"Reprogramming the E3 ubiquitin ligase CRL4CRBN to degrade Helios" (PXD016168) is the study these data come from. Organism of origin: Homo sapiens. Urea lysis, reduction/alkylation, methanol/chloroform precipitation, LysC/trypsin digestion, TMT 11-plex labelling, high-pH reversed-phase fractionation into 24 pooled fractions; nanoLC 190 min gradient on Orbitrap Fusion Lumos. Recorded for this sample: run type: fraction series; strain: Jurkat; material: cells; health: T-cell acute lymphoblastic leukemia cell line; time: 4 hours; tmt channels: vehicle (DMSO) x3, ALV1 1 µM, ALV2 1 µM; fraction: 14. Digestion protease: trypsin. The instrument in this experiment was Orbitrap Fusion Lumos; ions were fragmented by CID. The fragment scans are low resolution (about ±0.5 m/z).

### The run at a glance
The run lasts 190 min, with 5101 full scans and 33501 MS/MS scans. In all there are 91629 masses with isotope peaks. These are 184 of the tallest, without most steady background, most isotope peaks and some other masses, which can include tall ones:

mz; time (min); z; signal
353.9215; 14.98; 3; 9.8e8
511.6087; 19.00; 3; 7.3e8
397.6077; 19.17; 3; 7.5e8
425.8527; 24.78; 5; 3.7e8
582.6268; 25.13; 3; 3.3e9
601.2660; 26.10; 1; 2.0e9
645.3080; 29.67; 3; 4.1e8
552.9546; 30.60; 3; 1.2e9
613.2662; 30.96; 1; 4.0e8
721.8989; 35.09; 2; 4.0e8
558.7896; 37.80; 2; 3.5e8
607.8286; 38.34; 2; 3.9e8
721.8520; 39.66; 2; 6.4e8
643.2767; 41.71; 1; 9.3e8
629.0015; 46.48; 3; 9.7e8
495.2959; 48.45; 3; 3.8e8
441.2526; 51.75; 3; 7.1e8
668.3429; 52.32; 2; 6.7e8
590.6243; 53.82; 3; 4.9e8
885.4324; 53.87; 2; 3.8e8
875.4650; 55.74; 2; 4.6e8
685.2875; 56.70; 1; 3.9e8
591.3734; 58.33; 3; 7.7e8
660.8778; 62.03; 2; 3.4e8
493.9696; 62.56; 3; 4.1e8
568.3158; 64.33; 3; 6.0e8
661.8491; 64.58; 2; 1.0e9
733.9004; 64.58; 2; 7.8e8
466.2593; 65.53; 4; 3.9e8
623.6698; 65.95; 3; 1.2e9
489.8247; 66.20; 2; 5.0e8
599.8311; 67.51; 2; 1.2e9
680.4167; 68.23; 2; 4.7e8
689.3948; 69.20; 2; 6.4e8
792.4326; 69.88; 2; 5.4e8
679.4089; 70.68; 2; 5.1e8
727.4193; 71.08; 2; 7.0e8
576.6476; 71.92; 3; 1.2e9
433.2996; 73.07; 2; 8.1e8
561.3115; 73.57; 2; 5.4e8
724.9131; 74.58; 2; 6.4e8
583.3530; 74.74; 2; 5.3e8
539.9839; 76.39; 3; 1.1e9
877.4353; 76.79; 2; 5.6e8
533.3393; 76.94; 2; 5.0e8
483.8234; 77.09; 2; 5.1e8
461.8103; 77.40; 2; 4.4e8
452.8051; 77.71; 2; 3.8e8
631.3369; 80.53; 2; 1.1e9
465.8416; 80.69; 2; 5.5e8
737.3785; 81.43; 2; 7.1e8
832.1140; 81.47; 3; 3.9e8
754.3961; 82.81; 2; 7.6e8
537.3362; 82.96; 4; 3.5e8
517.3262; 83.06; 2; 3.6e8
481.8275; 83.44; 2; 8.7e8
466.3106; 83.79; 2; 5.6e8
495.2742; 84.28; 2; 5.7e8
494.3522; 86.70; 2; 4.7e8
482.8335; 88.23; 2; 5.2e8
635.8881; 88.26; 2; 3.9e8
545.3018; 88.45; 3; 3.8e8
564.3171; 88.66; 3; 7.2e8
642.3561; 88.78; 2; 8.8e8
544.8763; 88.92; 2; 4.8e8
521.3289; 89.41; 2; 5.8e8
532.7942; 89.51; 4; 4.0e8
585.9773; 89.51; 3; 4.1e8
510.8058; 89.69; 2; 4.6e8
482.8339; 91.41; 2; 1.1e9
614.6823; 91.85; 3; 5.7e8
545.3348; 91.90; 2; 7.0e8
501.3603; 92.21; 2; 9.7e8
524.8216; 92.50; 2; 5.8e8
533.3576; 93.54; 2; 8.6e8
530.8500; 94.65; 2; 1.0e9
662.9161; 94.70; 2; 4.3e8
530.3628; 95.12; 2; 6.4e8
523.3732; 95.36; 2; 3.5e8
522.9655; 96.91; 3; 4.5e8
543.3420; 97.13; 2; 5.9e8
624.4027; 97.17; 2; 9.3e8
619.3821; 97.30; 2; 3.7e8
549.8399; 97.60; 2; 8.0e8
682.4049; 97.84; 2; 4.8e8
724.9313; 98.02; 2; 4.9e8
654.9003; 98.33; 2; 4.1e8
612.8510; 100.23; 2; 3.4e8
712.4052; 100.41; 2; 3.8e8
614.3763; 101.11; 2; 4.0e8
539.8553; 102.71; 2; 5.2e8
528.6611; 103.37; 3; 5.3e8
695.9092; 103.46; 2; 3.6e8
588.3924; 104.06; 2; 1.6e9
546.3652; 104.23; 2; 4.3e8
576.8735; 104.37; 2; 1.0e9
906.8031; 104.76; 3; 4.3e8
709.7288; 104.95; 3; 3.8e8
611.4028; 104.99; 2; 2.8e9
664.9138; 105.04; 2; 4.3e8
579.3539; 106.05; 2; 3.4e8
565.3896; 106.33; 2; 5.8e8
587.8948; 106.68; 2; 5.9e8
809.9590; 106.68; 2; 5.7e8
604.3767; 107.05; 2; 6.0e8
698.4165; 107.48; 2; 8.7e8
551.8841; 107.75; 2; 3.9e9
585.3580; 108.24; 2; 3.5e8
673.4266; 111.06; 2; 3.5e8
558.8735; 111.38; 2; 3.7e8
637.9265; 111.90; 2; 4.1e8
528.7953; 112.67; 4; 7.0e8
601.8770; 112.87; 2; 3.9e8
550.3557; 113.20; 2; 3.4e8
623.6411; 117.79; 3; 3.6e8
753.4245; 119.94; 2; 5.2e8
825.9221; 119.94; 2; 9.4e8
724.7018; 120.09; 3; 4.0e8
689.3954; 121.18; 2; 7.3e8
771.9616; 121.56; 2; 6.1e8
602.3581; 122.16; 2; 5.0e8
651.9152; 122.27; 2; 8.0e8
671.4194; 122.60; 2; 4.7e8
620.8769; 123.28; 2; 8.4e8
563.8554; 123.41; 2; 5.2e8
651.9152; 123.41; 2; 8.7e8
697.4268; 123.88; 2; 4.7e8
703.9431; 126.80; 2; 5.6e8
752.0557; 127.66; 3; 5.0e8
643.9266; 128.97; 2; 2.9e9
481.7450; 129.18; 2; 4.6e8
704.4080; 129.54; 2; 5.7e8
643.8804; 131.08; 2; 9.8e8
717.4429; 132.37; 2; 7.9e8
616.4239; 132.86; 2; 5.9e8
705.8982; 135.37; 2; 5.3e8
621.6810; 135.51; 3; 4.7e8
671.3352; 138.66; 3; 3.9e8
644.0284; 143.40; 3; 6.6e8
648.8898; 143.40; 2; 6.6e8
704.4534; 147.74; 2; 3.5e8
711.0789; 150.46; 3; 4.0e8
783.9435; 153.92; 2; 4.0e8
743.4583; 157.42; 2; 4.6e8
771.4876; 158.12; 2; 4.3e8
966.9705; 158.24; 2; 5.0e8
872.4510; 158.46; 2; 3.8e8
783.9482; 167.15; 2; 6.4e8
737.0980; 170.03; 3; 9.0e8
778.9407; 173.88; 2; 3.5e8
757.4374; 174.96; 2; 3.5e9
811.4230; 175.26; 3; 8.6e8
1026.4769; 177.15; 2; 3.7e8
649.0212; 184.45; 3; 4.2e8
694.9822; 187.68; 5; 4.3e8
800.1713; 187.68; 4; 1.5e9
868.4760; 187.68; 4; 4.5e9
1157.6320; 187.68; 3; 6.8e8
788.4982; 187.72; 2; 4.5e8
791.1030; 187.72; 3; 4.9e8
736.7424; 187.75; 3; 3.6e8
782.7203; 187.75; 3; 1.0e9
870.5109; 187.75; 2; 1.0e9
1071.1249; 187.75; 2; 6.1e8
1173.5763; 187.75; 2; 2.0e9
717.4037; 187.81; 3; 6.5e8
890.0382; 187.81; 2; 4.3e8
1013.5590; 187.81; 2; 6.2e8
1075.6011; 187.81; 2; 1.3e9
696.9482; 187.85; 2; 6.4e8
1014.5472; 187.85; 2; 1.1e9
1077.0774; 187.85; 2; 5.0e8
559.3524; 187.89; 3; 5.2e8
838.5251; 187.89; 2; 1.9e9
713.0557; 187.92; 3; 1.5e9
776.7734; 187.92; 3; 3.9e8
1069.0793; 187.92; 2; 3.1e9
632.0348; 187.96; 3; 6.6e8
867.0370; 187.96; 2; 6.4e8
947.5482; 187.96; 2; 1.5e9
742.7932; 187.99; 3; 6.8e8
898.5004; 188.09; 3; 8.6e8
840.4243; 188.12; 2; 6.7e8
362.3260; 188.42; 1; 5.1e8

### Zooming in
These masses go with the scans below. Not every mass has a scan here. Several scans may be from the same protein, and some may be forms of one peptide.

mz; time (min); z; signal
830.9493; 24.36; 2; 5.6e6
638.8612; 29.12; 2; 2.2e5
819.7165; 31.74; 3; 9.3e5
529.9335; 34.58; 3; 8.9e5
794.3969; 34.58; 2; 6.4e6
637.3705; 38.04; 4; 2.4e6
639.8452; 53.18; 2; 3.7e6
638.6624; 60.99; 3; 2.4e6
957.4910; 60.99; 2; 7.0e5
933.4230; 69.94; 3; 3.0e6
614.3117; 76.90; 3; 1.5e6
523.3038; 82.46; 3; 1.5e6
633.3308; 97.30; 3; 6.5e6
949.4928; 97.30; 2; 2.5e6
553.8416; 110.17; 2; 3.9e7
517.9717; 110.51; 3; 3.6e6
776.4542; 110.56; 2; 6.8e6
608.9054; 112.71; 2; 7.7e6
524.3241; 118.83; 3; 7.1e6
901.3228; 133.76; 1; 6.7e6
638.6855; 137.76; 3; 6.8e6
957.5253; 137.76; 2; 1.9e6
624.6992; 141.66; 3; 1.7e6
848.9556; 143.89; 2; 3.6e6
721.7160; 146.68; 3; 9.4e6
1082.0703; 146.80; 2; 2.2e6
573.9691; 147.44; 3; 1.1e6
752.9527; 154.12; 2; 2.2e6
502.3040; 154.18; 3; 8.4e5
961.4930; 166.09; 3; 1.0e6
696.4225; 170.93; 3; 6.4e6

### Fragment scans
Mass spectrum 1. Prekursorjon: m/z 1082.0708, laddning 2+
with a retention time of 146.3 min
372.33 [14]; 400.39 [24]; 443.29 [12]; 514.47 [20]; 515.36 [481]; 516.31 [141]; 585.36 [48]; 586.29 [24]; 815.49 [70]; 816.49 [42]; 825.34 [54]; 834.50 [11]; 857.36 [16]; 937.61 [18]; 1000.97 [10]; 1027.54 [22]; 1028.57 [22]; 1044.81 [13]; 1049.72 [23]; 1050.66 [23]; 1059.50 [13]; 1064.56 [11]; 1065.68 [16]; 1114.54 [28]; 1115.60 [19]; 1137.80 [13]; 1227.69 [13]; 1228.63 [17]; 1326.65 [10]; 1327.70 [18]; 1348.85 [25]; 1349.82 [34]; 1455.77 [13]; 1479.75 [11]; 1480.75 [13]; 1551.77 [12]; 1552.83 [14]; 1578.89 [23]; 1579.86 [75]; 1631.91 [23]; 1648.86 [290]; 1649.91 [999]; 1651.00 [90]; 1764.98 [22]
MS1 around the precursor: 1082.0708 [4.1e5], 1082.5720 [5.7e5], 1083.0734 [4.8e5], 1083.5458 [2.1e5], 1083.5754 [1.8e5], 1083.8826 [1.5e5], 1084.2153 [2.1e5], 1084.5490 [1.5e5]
Call: [+229.1629]-GIDPPQVLSPDMVPPSER
Certainty: 0.99
From: Epidermal growth factor receptor substrate 15-like 1 (EPS15L1, Q9UBC2)
Fragment assignments: 372.33 -> a2, 400.39 -> b2, 514.47 -> y9++, 515.36 -> b3, 516.31 -> b3 13C, 585.36 -> y5, 586.29 -> y5 13C, 815.49 -> y7, 816.49 -> y7 13C, 1027.54 -> y9, 1049.72 -> b8, 1114.54 -> y10, 1115.60 -> y10 13C, 1348.85 -> b11, 1578.89 -> b13, 1631.91 -> y15-NH3, 1648.86 -> y15

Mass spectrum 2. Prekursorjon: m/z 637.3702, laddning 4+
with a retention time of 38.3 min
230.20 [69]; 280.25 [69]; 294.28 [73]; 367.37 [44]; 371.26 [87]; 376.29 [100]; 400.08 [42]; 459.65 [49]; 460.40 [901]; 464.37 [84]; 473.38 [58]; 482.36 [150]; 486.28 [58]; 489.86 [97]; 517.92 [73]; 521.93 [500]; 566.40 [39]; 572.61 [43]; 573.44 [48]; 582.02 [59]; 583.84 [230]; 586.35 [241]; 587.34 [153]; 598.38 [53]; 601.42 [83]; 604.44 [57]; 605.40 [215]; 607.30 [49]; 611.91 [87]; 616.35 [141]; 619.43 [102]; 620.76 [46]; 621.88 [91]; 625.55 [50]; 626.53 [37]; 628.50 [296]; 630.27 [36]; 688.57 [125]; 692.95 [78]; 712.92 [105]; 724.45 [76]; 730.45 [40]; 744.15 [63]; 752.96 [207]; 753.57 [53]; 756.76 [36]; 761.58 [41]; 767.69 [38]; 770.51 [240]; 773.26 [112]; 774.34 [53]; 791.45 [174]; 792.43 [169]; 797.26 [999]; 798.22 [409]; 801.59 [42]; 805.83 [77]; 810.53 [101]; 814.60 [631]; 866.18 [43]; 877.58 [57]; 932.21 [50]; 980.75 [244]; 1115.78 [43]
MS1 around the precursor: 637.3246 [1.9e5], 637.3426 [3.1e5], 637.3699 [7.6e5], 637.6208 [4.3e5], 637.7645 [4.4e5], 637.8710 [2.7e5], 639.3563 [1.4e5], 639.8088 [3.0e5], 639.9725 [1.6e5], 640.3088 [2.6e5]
Call: [+229.1629]-K[+229.1629]PNEDEVNQDSVK[+229.1629]K[+229.1629]
Certainty: 0.99
From: Uncharacterized protein KIAA1143 (KIAA1143, Q96AT1)
Fragment assignments: 294.28 -> b1++, 367.37 -> y2++, 376.29 -> y1, 460.40 -> y4++, 464.37 -> b4++, 517.92 -> y5++, 521.93 -> b5++, 583.84 -> y11+++, 586.35 -> b6++, 621.88 -> y12+++, 688.57 -> y8++, 692.95 -> b8++, 752.96 -> y9++, 756.76 -> b9++, 770.51 -> a3, 810.53 -> y10++, 814.60 -> b10++, 932.21 -> y12++, 980.75 -> y13++

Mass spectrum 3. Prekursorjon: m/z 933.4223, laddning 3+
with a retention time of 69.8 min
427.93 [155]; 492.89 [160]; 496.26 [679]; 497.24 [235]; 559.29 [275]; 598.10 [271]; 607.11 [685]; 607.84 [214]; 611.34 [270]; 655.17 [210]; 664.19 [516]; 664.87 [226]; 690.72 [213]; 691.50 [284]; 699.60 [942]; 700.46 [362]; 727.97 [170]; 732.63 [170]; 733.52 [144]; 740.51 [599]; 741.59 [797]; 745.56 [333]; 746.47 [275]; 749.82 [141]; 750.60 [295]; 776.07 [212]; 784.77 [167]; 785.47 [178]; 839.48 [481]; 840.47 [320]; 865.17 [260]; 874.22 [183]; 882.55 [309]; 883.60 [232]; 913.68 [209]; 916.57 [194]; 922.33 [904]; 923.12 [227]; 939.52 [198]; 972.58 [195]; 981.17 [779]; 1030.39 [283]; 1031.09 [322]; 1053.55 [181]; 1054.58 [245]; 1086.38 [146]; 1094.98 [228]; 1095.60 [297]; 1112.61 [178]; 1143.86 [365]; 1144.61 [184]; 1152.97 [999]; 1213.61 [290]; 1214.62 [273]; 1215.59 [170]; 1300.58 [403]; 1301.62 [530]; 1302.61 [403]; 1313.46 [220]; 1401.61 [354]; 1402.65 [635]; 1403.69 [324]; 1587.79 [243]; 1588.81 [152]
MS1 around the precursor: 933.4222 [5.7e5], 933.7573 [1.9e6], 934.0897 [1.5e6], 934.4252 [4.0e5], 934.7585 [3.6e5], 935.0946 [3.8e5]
Call: [+229.1629]-ETVWHTNDNATSC[+57.0215]DVVEDTGYR
Certainty: 0.99
From: Cytosolic carboxypeptidase 1 (AGTPBP1, Q9UPW5)
Fragment assignments: 496.26 -> y4, 497.24 -> y4 13C, 559.29 -> b3, 607.11 -> b8++, 611.34 -> y5, 664.19 -> b9++, 699.60 -> b10++, 727.97 -> y13-H2O++, 740.51 -> y6, 745.56 -> b4, 749.82 -> b11++, 839.48 -> y7, 840.47 -> y7 13C, 882.55 -> b5, 1030.39 -> b16++, 1053.55 -> y9, 1094.98 -> b17++, 1213.61 -> y10, 1214.62 -> y10 13C, 1300.58 -> y11, 1401.61 -> y12

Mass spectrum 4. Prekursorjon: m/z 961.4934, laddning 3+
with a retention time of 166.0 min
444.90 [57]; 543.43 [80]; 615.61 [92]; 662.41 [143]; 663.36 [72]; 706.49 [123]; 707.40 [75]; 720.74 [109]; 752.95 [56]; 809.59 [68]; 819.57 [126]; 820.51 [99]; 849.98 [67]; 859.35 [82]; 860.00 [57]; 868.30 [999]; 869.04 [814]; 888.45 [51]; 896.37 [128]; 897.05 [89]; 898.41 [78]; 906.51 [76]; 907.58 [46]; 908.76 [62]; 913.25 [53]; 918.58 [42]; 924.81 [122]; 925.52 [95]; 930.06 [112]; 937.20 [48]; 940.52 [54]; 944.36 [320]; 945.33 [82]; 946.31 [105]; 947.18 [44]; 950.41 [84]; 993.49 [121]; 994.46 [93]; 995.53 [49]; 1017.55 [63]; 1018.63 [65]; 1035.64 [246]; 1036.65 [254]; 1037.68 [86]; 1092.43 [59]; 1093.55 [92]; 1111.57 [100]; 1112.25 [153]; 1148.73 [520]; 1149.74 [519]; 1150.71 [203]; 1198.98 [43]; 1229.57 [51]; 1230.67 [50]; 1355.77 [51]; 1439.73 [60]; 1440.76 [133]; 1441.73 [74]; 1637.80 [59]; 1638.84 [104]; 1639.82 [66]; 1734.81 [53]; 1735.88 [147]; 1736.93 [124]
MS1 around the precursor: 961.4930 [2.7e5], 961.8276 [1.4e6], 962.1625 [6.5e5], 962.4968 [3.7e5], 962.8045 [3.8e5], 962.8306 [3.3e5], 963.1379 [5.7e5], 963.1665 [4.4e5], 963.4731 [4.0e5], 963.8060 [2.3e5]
Call: [+229.1629]-ELAYLSELPPTPLHVSEDSSSPER
Certainty: 0.99
From: NAD-dependent protein deacetylase sirtuin-1 (SIRT1, Q96EB6)
Fragment assignments: 543.43 -> b3, 615.61 -> y11++, 662.41 -> y6, 663.36 -> y6 13C, 706.49 -> b4, 720.74 -> y13++ or y20-H2O+++, 819.57 -> b5 or y15++, 868.30 -> y16++, 888.45 -> y8-H2O, 896.37 -> b14++, 924.81 -> y17++, 993.49 -> y9, 994.46 -> y9 13C, 1017.55 -> b7-H2O, 1035.64 -> b7, 1092.43 -> y10, 1111.57 -> b18++, 1148.73 -> b8, 1229.57 -> y11, 1230.67 -> y11 13C, 1439.73 -> y13, 1637.80 -> y15, 1734.81 -> y16

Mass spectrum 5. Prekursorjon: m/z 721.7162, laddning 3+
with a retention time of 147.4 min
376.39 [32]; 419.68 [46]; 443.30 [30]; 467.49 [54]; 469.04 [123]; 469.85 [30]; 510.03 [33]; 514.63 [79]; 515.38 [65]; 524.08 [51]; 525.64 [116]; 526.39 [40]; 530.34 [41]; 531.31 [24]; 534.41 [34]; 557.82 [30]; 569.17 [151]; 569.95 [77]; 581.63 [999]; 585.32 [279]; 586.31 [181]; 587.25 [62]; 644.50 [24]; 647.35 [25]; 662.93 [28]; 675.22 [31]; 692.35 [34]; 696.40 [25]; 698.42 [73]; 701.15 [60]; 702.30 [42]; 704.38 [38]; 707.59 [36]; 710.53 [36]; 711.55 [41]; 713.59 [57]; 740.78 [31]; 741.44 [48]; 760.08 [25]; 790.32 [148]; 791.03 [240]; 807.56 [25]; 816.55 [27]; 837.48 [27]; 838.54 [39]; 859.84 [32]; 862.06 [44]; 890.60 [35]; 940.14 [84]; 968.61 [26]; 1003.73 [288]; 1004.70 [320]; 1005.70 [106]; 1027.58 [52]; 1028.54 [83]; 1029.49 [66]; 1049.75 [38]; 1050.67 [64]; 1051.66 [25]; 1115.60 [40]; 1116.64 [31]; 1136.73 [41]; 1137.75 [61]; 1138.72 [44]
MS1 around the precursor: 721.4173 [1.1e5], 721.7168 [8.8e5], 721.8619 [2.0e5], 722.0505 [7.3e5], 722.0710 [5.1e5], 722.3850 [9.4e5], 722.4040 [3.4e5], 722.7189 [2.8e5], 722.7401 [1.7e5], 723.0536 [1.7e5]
Same neutral mass as scan 1, in a different charge state. Shared peaks include that scan's b3, b8, y5 and y9.
Call: [+229.1629]-GIDPPQVLSPDMVPPSER
Certainty: 0.90
From: Epidermal growth factor receptor substrate 15-like 1 (EPS15L1, Q9UBC2)
Fragment assignments: 469.04 -> b7++, 515.38 -> b3, 525.64 -> b8++, 557.82 -> y10++, 569.17 -> b9++, 585.32 -> y5, 790.32 -> b13++, 837.48 -> b6, 1027.58 -> y9, 1049.75 -> b8, 1136.73 -> b9

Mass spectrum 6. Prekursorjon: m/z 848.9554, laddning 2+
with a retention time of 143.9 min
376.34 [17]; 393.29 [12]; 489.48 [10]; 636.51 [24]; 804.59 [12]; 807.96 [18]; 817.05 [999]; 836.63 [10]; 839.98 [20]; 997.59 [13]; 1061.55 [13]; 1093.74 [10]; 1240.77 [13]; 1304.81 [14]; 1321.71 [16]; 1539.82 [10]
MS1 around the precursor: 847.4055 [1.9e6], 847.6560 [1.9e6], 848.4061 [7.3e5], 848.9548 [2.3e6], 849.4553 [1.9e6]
Call: [+229.1629]-YFSSM[+15.9949]AEFLK[+229.1629]
Certainty: 0.90
From: U4/U6 small nuclear ribonucleoprotein Prp31 (PRPF31, Q8WWY3)
Fragment assignments: 376.34 -> y1, 393.29 -> b1, 489.48 -> y2, 636.51 -> y3, 839.98 -> p-H2O++, 1061.55 -> b7, 1321.71 -> b9

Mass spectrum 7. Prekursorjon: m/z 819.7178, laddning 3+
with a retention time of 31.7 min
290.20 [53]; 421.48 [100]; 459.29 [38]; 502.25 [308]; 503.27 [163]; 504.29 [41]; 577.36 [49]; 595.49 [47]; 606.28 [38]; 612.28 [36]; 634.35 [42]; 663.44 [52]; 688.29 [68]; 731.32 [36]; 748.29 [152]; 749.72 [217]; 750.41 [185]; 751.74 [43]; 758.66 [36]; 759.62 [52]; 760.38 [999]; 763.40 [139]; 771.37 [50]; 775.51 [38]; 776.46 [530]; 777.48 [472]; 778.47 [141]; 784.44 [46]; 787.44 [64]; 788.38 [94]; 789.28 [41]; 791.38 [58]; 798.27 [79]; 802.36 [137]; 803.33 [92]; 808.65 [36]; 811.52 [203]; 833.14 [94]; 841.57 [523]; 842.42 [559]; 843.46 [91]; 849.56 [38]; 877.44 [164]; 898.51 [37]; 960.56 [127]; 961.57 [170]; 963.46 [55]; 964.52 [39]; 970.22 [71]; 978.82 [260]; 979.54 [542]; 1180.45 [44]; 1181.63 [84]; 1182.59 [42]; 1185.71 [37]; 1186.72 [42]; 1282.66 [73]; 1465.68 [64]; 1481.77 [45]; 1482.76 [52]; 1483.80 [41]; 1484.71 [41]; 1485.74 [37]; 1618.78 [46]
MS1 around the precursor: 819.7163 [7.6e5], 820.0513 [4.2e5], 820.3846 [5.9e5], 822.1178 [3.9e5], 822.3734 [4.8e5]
Call: [+229.1629]-GSTTSIPSPQSDGGDPNQPDDR
Certainty: 0.90
From: Nucleotidyltransferase MB21D2 (MB21D2, Q8IYB1)
Fragment assignments: 290.20 -> y2, 421.48 -> y7++, 502.25 -> y4, 612.28 -> y5-H2O, 663.44 -> b5, 749.72 -> y14++, 776.46 -> b6, 841.57 -> y16++ or y7, 960.56 -> b8, 978.82 -> b18++, 1185.71 -> b10, 1484.71 -> b14-NH3, 1485.74 -> b14-NH3 13C

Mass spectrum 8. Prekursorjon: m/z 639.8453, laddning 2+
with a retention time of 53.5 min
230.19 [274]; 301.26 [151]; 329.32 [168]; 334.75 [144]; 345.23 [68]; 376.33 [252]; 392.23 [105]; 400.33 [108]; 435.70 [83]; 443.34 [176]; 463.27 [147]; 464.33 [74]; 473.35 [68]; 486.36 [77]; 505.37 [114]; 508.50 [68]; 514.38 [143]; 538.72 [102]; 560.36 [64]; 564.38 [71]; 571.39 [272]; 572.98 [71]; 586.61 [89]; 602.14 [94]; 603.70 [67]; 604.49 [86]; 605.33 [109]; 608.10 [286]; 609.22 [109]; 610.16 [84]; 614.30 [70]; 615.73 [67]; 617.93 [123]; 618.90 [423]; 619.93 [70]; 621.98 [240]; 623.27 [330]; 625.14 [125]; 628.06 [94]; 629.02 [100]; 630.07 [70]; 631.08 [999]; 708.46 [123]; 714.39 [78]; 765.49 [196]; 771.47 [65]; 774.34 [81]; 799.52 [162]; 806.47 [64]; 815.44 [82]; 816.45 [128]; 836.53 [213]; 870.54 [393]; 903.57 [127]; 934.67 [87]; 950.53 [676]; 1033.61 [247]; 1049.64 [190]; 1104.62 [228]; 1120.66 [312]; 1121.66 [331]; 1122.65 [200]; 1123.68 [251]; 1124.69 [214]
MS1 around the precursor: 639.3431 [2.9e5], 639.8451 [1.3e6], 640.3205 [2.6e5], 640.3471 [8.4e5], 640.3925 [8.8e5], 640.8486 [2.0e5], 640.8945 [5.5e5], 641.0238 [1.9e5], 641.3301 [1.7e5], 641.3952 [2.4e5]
Call: [+229.1629]-VNAGPMAYAR
Certainty: 0.99
From: Dedicator of cytokinesis protein 10 (DOCK10, Q96BY6)
Fragment assignments: 301.26 -> a1, 329.32 -> b1, 392.23 -> y3-NH3, 443.34 -> b2, 463.27 -> y4-NH3, 486.36 -> a3, 514.38 -> b3, 571.39 -> b4, 631.08 -> p-H2O++, 708.46 -> y6, 765.49 -> y7, 771.47 -> a6, 799.52 -> b6, 836.53 -> y8, 870.54 -> b7, 950.53 -> y9, 1033.61 -> b8, 1104.62 -> b9

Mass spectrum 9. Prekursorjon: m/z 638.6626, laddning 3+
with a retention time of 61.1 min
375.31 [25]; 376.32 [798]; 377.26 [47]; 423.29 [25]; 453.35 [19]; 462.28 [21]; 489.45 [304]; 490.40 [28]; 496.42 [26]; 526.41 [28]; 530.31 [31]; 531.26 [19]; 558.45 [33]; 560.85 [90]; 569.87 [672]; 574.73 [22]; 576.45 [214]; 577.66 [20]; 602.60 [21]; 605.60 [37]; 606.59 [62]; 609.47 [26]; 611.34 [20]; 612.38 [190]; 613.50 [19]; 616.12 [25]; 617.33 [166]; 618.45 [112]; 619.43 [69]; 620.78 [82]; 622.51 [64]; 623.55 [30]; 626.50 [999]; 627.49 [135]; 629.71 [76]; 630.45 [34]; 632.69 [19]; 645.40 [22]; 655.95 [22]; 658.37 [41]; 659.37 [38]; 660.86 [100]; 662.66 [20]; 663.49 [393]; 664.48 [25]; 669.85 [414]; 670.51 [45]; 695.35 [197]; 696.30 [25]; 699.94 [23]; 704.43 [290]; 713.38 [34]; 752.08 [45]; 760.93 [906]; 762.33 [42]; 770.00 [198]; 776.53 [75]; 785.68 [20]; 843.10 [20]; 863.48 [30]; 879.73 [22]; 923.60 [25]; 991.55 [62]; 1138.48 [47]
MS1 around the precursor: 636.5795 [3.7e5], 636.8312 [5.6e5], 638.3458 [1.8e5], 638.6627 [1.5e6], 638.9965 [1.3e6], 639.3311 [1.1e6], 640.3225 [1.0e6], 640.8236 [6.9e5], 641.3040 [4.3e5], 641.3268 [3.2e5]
Call: [+229.1629]-C[+57.0215]QDETQM[+15.9949]ISSLK[+229.1629]
Certainty: 0.99
From: Epidermal growth factor receptor substrate 15-like 1 (EPS15L1, Q9UBC2)
Fragment assignments: 376.32 -> y1, 377.26 -> y1 13C, 462.28 -> y6++, 489.45 -> y2, 496.42 -> b6++, 526.41 -> y7++, 558.45 -> y3-H2O, 560.85 -> b7-H2O++, 569.87 -> b7++, 576.45 -> y3, 617.33 -> b8-H2O++, 626.50 -> b8++, 660.86 -> b9-H2O++, 663.49 -> y4, 664.48 -> y4 13C, 669.85 -> b9++, 704.43 -> b10-H2O++, 713.38 -> b10++, 760.93 -> b11-H2O++, 762.33 -> b4, 770.00 -> b11++, 776.53 -> y5, 863.48 -> b5, 923.60 -> y6, 991.55 -> b6, 1138.48 -> b7

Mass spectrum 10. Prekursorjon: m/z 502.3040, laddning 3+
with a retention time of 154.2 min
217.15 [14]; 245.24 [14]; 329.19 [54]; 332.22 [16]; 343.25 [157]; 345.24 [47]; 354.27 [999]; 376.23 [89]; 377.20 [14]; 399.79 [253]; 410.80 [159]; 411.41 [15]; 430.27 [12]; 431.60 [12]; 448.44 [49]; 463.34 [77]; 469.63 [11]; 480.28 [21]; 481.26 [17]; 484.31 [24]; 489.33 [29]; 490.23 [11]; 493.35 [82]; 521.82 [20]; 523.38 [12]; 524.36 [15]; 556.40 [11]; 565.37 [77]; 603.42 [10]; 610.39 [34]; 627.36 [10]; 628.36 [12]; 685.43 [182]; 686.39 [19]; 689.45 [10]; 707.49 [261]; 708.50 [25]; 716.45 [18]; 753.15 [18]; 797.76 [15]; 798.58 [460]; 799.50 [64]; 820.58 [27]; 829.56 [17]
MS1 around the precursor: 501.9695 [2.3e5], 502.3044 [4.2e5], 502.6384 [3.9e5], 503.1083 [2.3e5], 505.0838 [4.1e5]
Call: [+229.1629]-MQPVLPFSK[+229.1629]
Certainty: 0.99
From: Spastin (SPAST, Q9UBP0)
Fragment assignments: 343.25 -> b4++, 345.24 -> y4-H2O++, 354.27 -> y4++, 376.23 -> y1, 377.20 -> y1 13C, 399.79 -> b5++, 410.80 -> y5++, 448.44 -> b6++, 463.34 -> y2, 489.33 -> b2, 490.23 -> b2 13C, 565.37 -> b8++, 610.39 -> y3, 685.43 -> b4, 686.39 -> b4 13C, 707.49 -> y4, 708.50 -> y4 13C, 798.58 -> b5, 799.50 -> b5 13C, 820.58 -> y5

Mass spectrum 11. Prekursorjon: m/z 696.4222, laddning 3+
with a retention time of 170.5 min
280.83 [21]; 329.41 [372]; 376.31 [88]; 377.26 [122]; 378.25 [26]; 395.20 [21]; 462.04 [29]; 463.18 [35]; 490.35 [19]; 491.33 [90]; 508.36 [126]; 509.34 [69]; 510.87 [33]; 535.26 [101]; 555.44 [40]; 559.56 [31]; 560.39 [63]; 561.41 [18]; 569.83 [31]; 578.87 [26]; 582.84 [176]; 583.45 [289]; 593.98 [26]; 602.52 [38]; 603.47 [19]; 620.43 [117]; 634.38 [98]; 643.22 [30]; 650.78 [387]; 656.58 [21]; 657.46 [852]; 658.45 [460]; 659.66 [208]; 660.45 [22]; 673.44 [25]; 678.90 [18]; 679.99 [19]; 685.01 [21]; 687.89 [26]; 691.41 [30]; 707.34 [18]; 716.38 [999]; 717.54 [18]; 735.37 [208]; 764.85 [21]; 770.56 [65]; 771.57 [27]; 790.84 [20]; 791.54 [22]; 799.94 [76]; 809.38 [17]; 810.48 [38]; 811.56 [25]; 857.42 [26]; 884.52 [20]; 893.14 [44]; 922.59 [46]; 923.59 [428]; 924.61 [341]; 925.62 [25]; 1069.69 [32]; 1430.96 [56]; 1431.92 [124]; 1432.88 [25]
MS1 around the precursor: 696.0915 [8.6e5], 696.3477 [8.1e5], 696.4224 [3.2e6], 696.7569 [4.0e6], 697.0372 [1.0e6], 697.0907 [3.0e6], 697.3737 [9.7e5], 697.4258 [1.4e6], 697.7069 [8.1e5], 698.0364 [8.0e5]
Call: [+229.1629]-EPVPSALPPSLIPPSK[+229.1629]
Certainty: 0.99
From: Epidermal growth factor receptor substrate 15-like 1 (EPS15L1, Q9UBC2)
Fragment assignments: 280.83 -> y3++, 329.41 -> y4++, 376.31 -> y1, 510.87 -> b8++, 555.44 -> b3, 559.56 -> b9++, 560.39 -> y3, 561.41 -> y3 13C, 582.84 -> y9++, 593.98 -> b10-H2O++, 634.38 -> b4-H2O, 650.78 -> b11-H2O++, 657.46 -> y4, 658.45 -> y4 13C, 716.38 -> b12++, 770.56 -> y5, 771.57 -> y5 13C, 810.48 -> b6, 811.56 -> b6 13C, 923.59 -> b7, 1430.96 -> b12

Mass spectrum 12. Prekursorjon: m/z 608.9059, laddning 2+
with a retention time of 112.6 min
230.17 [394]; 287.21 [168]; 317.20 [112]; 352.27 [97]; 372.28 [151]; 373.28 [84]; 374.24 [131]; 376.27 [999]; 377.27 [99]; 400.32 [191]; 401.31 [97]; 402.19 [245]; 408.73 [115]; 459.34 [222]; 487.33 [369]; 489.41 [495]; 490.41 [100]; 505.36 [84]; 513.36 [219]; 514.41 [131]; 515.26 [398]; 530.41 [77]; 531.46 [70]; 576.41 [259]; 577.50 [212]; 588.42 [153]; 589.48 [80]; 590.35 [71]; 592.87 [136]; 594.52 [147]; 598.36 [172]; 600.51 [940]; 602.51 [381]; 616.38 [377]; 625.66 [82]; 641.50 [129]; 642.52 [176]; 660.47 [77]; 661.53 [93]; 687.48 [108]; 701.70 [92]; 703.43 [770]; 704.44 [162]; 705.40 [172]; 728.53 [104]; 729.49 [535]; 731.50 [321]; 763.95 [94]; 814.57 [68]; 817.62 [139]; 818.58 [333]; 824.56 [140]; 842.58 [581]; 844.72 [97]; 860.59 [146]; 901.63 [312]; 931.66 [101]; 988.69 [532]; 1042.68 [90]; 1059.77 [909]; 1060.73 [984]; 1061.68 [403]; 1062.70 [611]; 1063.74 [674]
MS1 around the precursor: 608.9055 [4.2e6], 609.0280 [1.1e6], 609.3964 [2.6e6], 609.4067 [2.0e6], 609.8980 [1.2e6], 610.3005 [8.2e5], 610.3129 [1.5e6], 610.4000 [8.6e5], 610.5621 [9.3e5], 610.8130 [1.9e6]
Call: [+229.1629]-GILQSLK[+229.1629]
Certainty: 0.90
Competing matches: [+229.1629]-GLIQSIK[+229.1629], 0.10
From: Cytosolic carboxypeptidase 1 (AGTPBP1, Q9UPW5) (or a close relative)
Fragment assignments (first sequence): 287.21 -> b1, 372.28 -> a2, 376.27 -> y1, 377.27 -> y1 13C, 400.32 -> b2, 489.41 -> y2, 490.41 -> y2 13C, 513.36 -> b3, 576.41 -> y3, 641.50 -> b4, 687.48 -> y4-NH3, 728.53 -> b5, 817.62 -> y5, 824.56 -> b6-NH3

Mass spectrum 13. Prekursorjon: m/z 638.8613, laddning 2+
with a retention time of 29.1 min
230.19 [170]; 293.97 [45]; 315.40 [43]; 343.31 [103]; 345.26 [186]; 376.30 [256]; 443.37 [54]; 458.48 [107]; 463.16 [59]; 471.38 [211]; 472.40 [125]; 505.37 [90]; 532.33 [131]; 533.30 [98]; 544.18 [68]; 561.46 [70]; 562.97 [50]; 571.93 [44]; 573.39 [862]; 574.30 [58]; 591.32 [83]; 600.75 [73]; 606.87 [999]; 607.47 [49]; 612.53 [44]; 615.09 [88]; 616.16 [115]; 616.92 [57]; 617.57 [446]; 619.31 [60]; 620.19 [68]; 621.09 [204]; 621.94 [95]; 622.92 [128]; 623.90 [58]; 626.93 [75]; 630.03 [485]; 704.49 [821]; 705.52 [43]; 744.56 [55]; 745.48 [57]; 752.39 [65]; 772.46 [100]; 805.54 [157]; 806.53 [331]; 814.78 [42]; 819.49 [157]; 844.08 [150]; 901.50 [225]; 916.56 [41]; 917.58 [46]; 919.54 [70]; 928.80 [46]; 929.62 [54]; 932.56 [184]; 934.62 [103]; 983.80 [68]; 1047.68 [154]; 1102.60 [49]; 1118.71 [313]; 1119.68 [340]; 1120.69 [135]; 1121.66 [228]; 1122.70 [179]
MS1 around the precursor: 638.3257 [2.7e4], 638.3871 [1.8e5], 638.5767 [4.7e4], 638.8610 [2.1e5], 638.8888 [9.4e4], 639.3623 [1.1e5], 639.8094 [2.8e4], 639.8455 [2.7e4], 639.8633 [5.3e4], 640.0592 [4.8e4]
Call: [+229.1629]-DLDAQEK[+229.1629]
Certainty: 0.55
Competing matches: something unlisted, 0.45
From: EH domain-binding protein 1 (EHBP1, Q8NDI1), if the peptide is right
Fragment assignments: 345.26 -> b1, 376.30 -> y1, 458.48 -> b2, 505.37 -> y2, 573.39 -> b3, 574.30 -> b3 13C, 630.03 -> p-H2O++, 704.49 -> y4, 705.52 -> y4 13C, 744.56 -> a5, 772.46 -> b5, 819.49 -> y5, 901.50 -> b6, 932.56 -> y6

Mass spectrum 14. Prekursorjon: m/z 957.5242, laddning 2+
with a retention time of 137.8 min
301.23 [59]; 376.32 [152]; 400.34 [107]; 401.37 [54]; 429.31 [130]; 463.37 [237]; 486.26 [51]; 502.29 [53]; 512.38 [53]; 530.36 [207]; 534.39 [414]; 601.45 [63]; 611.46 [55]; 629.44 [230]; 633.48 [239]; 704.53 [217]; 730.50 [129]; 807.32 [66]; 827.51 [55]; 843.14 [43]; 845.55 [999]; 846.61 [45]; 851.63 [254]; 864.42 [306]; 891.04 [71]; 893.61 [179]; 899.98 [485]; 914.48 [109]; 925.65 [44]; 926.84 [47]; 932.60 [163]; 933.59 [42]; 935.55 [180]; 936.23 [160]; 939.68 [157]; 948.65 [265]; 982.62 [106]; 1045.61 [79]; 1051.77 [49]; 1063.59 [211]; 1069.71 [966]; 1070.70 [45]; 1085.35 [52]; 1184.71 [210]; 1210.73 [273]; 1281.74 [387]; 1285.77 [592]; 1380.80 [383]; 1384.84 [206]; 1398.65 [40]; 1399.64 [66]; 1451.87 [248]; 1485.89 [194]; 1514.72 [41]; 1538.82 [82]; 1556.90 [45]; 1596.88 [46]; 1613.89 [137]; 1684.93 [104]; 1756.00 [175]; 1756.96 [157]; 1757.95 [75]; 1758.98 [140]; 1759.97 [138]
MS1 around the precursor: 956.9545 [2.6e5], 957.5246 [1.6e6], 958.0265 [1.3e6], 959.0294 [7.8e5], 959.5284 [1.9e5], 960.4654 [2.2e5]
Call: [+229.1629]-AQTVTDSMFAVASK[+229.1629]
Certainty: 0.99
From: Mitotic checkpoint serine/threonine-protein kinase BUB1 (BUB1, O43683)
Fragment assignments: 301.23 -> b1, 376.32 -> y1, 429.31 -> b2, 463.37 -> y2, 502.29 -> a3, 512.38 -> b3-H2O, 530.36 -> b3, 534.39 -> y3, 601.45 -> a4, 611.46 -> b4-H2O, 629.44 -> b4, 633.48 -> y4, 704.53 -> y5, 730.50 -> b5, 827.51 -> b6-H2O, 845.55 -> b6, 846.61 -> b6 13C, 851.63 -> y6, 914.48 -> b7-H2O, 932.60 -> b7, 933.59 -> b7 13C, 948.65 -> p-H2O++, 982.62 -> y7, 1045.61 -> b8-H2O, 1051.77 -> y8-H2O, 1063.59 -> b8, 1069.71 -> y8, 1070.70 -> y8 13C, 1184.71 -> y9, 1210.73 -> b9, 1281.74 -> b10, 1285.77 -> y10, 1380.80 -> b11, 1384.84 -> y11, 1451.87 -> b12, 1485.89 -> y12, 1538.82 -> b13, 1596.88 -> y13-NH3, 1613.89 -> y13

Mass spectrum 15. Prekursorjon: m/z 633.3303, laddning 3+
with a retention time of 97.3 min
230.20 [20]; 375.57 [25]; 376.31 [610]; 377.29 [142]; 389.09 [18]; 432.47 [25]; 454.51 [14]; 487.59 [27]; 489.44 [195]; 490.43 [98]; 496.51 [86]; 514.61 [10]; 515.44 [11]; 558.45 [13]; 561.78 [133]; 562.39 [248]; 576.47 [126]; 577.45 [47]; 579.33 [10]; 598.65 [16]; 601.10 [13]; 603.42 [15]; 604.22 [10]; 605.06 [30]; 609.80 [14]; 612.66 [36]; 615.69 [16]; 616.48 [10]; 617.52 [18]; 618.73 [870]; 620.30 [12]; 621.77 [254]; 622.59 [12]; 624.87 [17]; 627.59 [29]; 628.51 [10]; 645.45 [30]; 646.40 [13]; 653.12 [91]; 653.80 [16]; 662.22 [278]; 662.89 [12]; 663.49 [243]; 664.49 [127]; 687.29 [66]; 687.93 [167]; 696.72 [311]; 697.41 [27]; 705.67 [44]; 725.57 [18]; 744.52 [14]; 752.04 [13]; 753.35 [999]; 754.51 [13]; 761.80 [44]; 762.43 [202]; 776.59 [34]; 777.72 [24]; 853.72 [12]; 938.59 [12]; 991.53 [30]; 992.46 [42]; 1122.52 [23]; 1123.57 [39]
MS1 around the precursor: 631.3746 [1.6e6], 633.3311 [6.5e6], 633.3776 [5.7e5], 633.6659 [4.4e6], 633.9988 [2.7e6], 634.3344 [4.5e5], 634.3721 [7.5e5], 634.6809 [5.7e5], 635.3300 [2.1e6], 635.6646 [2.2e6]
Against scan 9, the neutral mass is about 16.00 Da lighter. Shared peaks include scan 9's b4, b6, b6++, y1, y2, y3, y4 and y5. Moved by the same mass, divided by the ion's charge: that scan's b7 to 1122.52, b7++ to 561.78, b8++ to 618.73, b9++ to 662.22, b10++ to 705.67.
Call: [+229.1629]-C[+57.0215]QDETQMISSLK[+229.1629]
Certainty: 0.99
From: Epidermal growth factor receptor substrate 15-like 1 (EPS15L1, Q9UBC2)
Fragment assignments: 376.31 -> y1, 377.29 -> y1 13C, 489.44 -> y2, 496.51 -> b6++, 561.78 -> b7++, 576.47 -> y3, 577.45 -> y3 13C, 618.73 -> b8++, 627.59 -> p-H2O+++, 645.45 -> y4-H2O, 646.40 -> y4-H2O 13C, 653.12 -> b9-H2O++, 662.22 -> b9++, 663.49 -> y4, 664.49 -> y4 13C, 696.72 -> b10-H2O++, 705.67 -> b10++, 753.35 -> b11-H2O++, 761.80 -> b11++, 762.43 -> b4, 776.59 -> y5, 991.53 -> b6, 1122.52 -> b7

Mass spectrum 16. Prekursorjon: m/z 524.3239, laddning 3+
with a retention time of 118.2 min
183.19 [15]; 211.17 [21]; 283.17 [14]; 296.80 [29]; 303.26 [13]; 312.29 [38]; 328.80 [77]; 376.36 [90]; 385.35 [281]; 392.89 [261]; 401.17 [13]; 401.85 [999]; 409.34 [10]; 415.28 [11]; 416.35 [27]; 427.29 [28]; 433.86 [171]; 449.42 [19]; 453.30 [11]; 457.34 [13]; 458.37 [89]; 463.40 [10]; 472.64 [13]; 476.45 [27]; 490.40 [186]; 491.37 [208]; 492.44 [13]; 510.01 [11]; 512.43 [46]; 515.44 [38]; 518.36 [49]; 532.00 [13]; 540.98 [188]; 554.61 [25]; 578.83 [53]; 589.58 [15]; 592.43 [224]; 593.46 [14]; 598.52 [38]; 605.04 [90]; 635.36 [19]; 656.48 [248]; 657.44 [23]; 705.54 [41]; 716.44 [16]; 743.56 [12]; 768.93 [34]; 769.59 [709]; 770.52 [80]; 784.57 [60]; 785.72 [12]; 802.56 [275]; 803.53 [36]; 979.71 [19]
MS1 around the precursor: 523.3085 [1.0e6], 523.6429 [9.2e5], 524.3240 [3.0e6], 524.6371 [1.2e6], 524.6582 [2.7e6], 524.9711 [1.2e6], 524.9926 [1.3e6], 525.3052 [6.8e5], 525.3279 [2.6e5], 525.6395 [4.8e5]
Call: [+229.1629]-INAQLPLTDK[+229.1629]
Certainty: 0.99
From: Dephospho-CoA kinase domain-containing protein (DCAKD, Q8WVC6)
Fragment assignments: 296.80 -> y3++, 328.80 -> b4++, 376.36 -> y1, 385.35 -> b5++, 392.89 -> y5-H2O++, 401.85 -> y5++, 433.86 -> b6++, 458.37 -> y6++, 490.40 -> b7++, 491.37 -> y2, 492.44 -> y2 13C, 518.36 -> p-H2O+++, 540.98 -> b8++, 592.43 -> y3, 593.46 -> y3 13C, 598.52 -> b9++, 656.48 -> b4, 657.44 -> b4 13C, 705.54 -> y4, 769.59 -> b5, 770.52 -> b5 13C, 784.57 -> y5-H2O, 785.72 -> y5-H2O 13C, 802.56 -> y5, 803.53 -> y5 13C, 979.71 -> b7

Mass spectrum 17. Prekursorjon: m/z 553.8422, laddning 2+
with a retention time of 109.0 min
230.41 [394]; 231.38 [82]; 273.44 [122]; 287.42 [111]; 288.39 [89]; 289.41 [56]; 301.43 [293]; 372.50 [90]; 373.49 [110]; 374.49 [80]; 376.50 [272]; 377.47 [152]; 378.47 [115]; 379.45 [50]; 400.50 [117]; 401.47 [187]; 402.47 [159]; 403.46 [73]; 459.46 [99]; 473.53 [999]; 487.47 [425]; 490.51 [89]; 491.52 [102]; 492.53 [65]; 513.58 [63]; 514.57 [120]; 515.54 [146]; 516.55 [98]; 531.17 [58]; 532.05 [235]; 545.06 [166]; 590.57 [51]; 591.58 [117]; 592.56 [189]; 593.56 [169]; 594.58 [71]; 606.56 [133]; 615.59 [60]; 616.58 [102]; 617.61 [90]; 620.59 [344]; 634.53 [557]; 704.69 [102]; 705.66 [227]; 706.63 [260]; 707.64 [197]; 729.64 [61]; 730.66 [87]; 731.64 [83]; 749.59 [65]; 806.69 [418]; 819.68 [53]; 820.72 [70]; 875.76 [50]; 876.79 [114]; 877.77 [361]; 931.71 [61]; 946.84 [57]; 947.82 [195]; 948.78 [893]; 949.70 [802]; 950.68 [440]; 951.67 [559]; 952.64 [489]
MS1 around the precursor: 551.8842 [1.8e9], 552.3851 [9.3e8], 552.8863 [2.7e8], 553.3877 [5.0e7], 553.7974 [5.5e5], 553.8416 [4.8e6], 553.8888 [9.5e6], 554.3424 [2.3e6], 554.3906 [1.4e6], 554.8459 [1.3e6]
Call: no peptide assigned

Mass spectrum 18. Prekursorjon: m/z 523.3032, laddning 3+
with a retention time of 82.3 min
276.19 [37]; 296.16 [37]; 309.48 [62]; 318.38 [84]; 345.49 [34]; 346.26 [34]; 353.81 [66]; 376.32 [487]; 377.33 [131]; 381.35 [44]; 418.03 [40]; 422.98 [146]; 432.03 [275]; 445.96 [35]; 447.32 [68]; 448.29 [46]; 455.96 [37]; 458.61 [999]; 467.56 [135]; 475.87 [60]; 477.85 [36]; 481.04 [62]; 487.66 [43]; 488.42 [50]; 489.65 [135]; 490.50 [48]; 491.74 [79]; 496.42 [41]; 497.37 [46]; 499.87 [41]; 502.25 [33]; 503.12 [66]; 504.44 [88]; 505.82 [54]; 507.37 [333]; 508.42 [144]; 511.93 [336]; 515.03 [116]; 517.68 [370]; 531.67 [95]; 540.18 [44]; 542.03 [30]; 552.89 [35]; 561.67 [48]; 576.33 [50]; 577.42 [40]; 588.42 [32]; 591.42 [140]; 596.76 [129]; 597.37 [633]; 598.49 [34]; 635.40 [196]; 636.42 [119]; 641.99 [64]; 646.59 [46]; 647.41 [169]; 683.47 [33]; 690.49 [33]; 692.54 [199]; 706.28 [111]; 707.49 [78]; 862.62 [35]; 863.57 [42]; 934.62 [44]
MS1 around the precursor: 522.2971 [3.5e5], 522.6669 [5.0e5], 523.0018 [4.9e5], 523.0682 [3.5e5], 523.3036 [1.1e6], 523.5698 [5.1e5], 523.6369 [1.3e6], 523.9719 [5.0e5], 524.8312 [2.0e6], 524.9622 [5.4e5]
Call: [+229.1629]-TVLM[+15.9949]ATAQMK[+229.1629]
Certainty: 0.98
From: Dedicator of cytokinesis protein 10 (DOCK10, Q96BY6) (or a close relative)
Fragment assignments: 318.38 -> y3++, 376.32 -> y1, 377.33 -> y1 13C, 422.98 -> b6-H2O++, 432.03 -> b6++, 458.61 -> b7-H2O++, 467.56 -> b7++, 504.44 -> y7-H2O++, 507.37 -> y2, 508.42 -> y2 13C, 517.68 -> p-H2O+++, 531.67 -> b8++, 596.76 -> b9++, 635.40 -> y3, 690.49 -> b4, 706.28 -> y4, 862.62 -> b6

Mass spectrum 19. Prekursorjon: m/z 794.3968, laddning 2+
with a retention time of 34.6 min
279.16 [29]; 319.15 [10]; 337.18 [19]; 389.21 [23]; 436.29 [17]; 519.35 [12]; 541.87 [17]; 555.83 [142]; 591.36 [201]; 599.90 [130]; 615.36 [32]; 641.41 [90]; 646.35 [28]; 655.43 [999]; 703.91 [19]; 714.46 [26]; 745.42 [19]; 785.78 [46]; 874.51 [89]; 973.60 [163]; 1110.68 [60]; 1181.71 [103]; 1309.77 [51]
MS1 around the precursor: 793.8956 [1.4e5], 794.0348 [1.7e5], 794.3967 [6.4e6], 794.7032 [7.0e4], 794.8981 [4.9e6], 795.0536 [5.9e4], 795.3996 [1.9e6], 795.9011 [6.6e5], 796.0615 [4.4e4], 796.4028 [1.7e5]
Call: [+229.1629]-TTSPEEVHAQPY
Certainty: 0.99
From: Ubiquitin carboxyl-terminal hydrolase 11 (USP11, P51784)
Fragment assignments: 279.16 -> y2, 389.21 -> y3-H2O, 519.35 -> b3, 555.83 -> b8++, 591.36 -> b9++, 615.36 -> y5, 646.35 -> b10-H2O++, 655.43 -> b10++, 714.46 -> y6, 745.42 -> b5, 874.51 -> b6, 973.60 -> b7, 1110.68 -> b8, 1181.71 -> b9, 1309.77 -> b10

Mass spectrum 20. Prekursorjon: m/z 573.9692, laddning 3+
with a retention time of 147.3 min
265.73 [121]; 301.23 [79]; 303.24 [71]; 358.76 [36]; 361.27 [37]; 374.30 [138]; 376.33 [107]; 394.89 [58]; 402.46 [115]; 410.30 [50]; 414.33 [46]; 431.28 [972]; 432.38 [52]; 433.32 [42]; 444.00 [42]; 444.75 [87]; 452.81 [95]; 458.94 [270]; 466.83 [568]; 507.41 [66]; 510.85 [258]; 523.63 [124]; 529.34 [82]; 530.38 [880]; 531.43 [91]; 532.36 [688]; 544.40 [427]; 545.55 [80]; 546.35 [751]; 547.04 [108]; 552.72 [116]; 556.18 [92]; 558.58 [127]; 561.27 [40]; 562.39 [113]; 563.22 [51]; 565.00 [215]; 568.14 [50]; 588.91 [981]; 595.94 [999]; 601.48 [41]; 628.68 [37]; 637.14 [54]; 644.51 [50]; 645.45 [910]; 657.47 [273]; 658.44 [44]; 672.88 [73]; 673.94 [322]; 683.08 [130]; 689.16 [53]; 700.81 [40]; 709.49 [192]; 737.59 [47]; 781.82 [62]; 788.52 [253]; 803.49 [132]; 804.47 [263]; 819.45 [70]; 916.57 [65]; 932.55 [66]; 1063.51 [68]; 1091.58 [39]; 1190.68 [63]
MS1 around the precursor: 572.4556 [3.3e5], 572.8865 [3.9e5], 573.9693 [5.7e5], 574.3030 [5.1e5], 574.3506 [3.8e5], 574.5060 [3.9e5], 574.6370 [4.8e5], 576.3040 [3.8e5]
Call: [+229.1629]-MPAC[+57.0215]NIM[+15.9949]LLGAQR
Certainty: 0.70
Competing matches: [+229.1629]-M[+15.9949]PAC[+57.0215]NIMLLGAQR, 0.25
From: U4/U6 small nuclear ribonucleoprotein Prp31 (PRPF31, Q8WWY3)
Fragment assignments (first sequence): 303.24 -> y2, 361.27 -> b1, 374.30 -> y3, 402.46 -> b5++ or y7++, 414.33 -> y4-NH3, 431.28 -> y4, 432.38 -> y4 13C, 458.94 -> b6++, 529.34 -> b3, 532.36 -> b7++, 544.40 -> y5, 545.55 -> y5 13C, 588.91 -> b8++, 645.45 -> b9++, 657.47 -> y6, 658.44 -> y6 13C, 673.94 -> b10++, 709.49 -> b11++, 803.49 -> b5, 804.47 -> y7, 916.57 -> b6, 1063.51 -> b7

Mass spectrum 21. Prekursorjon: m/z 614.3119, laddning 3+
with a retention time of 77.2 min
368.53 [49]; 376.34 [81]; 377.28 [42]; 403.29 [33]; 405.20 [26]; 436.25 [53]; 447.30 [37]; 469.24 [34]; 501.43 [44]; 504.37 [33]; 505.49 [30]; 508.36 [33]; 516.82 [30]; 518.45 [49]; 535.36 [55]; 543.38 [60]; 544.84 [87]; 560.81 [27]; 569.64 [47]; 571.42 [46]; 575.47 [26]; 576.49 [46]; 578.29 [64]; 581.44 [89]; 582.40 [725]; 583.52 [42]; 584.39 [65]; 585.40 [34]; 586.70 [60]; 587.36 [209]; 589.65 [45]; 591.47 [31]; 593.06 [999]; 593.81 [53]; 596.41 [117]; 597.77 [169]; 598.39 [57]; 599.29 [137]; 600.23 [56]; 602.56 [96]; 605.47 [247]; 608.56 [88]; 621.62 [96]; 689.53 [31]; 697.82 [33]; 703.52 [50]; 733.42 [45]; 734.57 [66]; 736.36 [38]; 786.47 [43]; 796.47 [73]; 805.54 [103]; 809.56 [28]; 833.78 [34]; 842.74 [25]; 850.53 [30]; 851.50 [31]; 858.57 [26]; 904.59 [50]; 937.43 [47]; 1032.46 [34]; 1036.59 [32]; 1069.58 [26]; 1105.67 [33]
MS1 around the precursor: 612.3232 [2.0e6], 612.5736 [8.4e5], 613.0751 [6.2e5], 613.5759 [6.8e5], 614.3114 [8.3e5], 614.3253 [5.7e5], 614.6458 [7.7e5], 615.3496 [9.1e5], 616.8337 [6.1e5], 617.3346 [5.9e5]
Call: [+229.1629]-YDLIAVSNHYGGM[+15.9949]R
Certainty: 0.99
From: Ubiquitin carboxyl-terminal hydrolase 11 (USP11, P51784)
Fragment assignments: 436.25 -> y4, 469.24 -> y8++, 508.36 -> b2, 599.29 -> y5, 600.23 -> y5 13C, 608.56 -> p-H2O+++, 703.52 -> b10++, 734.57 -> b4, 736.36 -> y6, 805.54 -> b5, 904.59 -> b6, 937.43 -> y8, 1036.59 -> y9, 1105.67 -> b8

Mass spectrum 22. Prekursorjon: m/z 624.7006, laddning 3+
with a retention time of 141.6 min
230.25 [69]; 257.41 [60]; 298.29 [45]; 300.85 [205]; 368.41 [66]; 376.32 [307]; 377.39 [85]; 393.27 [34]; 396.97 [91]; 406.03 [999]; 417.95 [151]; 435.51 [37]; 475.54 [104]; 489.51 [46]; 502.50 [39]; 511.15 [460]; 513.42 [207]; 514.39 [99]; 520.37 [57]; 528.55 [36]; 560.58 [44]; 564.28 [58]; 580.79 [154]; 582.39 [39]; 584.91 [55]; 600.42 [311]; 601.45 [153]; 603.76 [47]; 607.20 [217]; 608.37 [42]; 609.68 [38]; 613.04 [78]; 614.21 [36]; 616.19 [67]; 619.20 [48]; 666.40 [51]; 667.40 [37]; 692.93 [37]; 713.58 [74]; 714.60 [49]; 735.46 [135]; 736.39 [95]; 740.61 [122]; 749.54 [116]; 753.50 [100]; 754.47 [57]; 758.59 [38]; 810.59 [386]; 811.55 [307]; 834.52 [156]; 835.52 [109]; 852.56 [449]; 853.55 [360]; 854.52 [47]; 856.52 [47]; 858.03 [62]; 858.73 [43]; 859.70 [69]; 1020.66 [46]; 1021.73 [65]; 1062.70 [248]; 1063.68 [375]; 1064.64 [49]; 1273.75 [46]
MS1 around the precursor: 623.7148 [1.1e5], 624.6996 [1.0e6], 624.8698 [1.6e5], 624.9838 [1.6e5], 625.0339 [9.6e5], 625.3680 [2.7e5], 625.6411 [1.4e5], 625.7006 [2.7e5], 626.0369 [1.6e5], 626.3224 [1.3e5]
Call: [+229.1629]-C[+57.0215]YLSVPLPISHK[+229.1629]
Certainty: 0.98
From: Ubiquitin carboxyl-terminal hydrolase 11 (USP11, P51784)
Fragment assignments: 257.41 -> y2++, 300.85 -> y3++, 376.32 -> y1, 377.39 -> y1 13C, 406.03 -> y5++, 475.54 -> b6++, 511.15 -> y7++, 513.42 -> y2, 560.58 -> y8++, 580.79 -> b8++, 582.39 -> y3-H2O, 600.42 -> y3, 601.45 -> y3 13C, 666.40 -> b3, 713.58 -> y4, 735.46 -> b4-H2O, 753.50 -> b4, 754.47 -> b4 13C, 810.59 -> y5, 834.52 -> b5-H2O, 852.56 -> b5, 1020.66 -> y7, 1062.70 -> b7

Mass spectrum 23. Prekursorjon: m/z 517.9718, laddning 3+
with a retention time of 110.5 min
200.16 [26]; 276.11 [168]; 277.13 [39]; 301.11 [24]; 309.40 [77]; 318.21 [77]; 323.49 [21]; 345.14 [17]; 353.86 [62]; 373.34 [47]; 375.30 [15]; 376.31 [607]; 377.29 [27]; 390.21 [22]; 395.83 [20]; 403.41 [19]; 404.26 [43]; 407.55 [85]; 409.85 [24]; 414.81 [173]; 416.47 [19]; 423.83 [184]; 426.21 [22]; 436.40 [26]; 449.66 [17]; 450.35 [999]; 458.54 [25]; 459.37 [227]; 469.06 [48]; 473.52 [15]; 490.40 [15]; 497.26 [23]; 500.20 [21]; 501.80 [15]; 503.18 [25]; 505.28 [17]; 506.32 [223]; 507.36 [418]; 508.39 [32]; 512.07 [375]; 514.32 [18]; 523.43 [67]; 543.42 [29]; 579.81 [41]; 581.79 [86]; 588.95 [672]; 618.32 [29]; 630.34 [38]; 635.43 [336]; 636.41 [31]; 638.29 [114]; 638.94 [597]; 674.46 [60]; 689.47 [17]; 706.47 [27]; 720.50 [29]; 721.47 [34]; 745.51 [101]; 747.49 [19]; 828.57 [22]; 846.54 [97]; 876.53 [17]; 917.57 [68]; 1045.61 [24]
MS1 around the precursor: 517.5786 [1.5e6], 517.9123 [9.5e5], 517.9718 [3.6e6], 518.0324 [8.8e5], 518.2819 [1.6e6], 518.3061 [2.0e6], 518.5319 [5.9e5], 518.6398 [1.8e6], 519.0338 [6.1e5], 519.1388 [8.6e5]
Relative to scan 18, this peptide measures about 15.99 Da lighter. Shared peaks include scan 18's y1, y2, y3, y3++ and y4. Moved by the same mass, divided by the ion's charge: scan 18's b4 to 674.46, b6 to 846.54, b6++ to 423.83, b7++ to 459.37, b8++ to 523.43.
Call: [+229.1629]-TVLMATAQMK[+229.1629]
Certainty: 0.99
From: Dedicator of cytokinesis protein 10 (DOCK10, Q96BY6) (or a close relative)
Fragment assignments: 318.21 -> y3++, 353.86 -> y4++, 373.34 -> b5++, 376.31 -> y1, 377.29 -> y1 13C, 404.26 -> y5++, 414.81 -> b6-H2O++, 423.83 -> b6++, 450.35 -> b7-H2O++, 459.37 -> b7++, 507.36 -> y2, 508.39 -> y2 13C, 512.07 -> p-H2O+++, 523.43 -> b8++, 543.42 -> b3, 579.81 -> b9-H2O++, 588.95 -> b9++, 635.43 -> y3, 636.41 -> y3 13C, 674.46 -> b4, 706.47 -> y4, 745.51 -> b5, 828.57 -> b6-H2O, 846.54 -> b6, 917.57 -> b7, 1045.61 -> b8

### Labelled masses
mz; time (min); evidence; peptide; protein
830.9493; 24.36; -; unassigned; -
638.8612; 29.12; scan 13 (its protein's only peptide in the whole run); [+229.1629]-DLDAQEK[+229.1629] (uncertain); EHBP1, if the peptide is right (rests on one peptide)
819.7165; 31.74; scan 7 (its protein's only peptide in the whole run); [+229.1629]-GSTTSIPSPQSDGGDPNQPDDR; MB21D2 (rests on one peptide)
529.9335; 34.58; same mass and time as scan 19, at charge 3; [+229.1629]-TTSPEEVHAQPY; USP11
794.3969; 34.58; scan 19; [+229.1629]-TTSPEEVHAQPY; USP11
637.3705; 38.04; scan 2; [+229.1629]-K[+229.1629]PNEDEVNQDSVK[+229.1629]K[+229.1629]; KIAA1143
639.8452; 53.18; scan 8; [+229.1629]-VNAGPMAYAR; DOCK10
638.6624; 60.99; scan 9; [+229.1629]-C[+57.0215]QDETQM[+15.9949]ISSLK[+229.1629]; EPS15L1
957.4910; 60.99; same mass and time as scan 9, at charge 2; [+229.1629]-C[+57.0215]QDETQM[+15.9949]ISSLK[+229.1629]; EPS15L1
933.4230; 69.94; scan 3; [+229.1629]-ETVWHTNDNATSC[+57.0215]DVVEDTGYR; AGTPBP1
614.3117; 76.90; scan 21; [+229.1629]-YDLIAVSNHYGGM[+15.9949]R; USP11
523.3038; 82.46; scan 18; [+229.1629]-TVLM[+15.9949]ATAQMK[+229.1629]; DOCK10 (or a close relative)
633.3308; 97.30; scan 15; [+229.1629]-C[+57.0215]QDETQMISSLK[+229.1629]; EPS15L1
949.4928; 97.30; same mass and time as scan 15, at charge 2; [+229.1629]-C[+57.0215]QDETQMISSLK[+229.1629]; EPS15L1
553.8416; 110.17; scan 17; unassigned; -
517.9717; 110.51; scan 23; [+229.1629]-TVLMATAQMK[+229.1629]; DOCK10 (or a close relative)
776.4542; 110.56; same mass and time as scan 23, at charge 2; [+229.1629]-TVLMATAQMK[+229.1629]; DOCK10 (or a close relative)
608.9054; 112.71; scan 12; [+229.1629]-GILQSLK[+229.1629]; AGTPBP1 (or a close relative)
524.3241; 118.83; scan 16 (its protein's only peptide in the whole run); [+229.1629]-INAQLPLTDK[+229.1629]; DCAKD (rests on one peptide)
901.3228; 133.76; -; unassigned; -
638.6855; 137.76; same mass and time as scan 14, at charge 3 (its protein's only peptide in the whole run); [+229.1629]-AQTVTDSMFAVASK[+229.1629]; BUB1 (rests on one peptide)
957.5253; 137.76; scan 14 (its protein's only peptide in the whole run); [+229.1629]-AQTVTDSMFAVASK[+229.1629]; BUB1 (rests on one peptide)
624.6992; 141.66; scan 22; [+229.1629]-C[+57.0215]YLSVPLPISHK[+229.1629]; USP11
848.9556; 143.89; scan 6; [+229.1629]-YFSSM[+15.9949]AEFLK[+229.1629]; PRPF31
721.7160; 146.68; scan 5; [+229.1629]-GIDPPQVLSPDMVPPSER; EPS15L1
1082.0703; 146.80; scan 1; [+229.1629]-GIDPPQVLSPDMVPPSER; EPS15L1
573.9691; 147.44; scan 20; [+229.1629]-MPAC[+57.0215]NIM[+15.9949]LLGAQR (site uncertain); PRPF31
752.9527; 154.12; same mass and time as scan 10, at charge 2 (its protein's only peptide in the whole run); [+229.1629]-MQPVLPFSK[+229.1629]; SPAST (rests on one peptide)
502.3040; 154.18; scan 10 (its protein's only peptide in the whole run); [+229.1629]-MQPVLPFSK[+229.1629]; SPAST (rests on one peptide)
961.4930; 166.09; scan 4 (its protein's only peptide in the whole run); [+229.1629]-ELAYLSELPPTPLHVSEDSSSPER; SIRT1 (rests on one peptide)
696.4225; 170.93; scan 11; [+229.1629]-EPVPSALPPSLIPPSK[+229.1629]; EPS15L1

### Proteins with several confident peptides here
- Scans 1, 5, 9, 11 and 15: 3 peptides of Epidermal growth factor receptor substrate 15-like 1 (EPS15L1, Q9UBC2). These scans cover residues 198-213, 347-364 and 470-481 of its 864 residues.
- Scans 3 and 12: 2 peptides of Cytosolic carboxypeptidase 1 (AGTPBP1, Q9UPW5). These scans cover residues 271-277 and 1034-1055 of its 1226 residues. 1 of the peptides could also come from a close relative.
- Scans 6 and 20: 2 peptides of U4/U6 small nuclear ribonucleoprotein Prp31 (PRPF31, Q8WWY3). These scans cover residues 244-256 and 479-488 of its 499 residues.
- Scans 8, 18 and 23: 2 peptides of Dedicator of cytokinesis protein 10 (DOCK10, Q96BY6). These scans cover residues 1663-1672 and 2069-2078 of its 2186 residues. 1 of the peptides could also come from a close relative.
- Scans 19, 21 and 22: 3 peptides of Ubiquitin carboxyl-terminal hydrolase 11 (USP11, P51784). These scans cover residues 482-493, 731-742 and 872-885 of its 963 residues.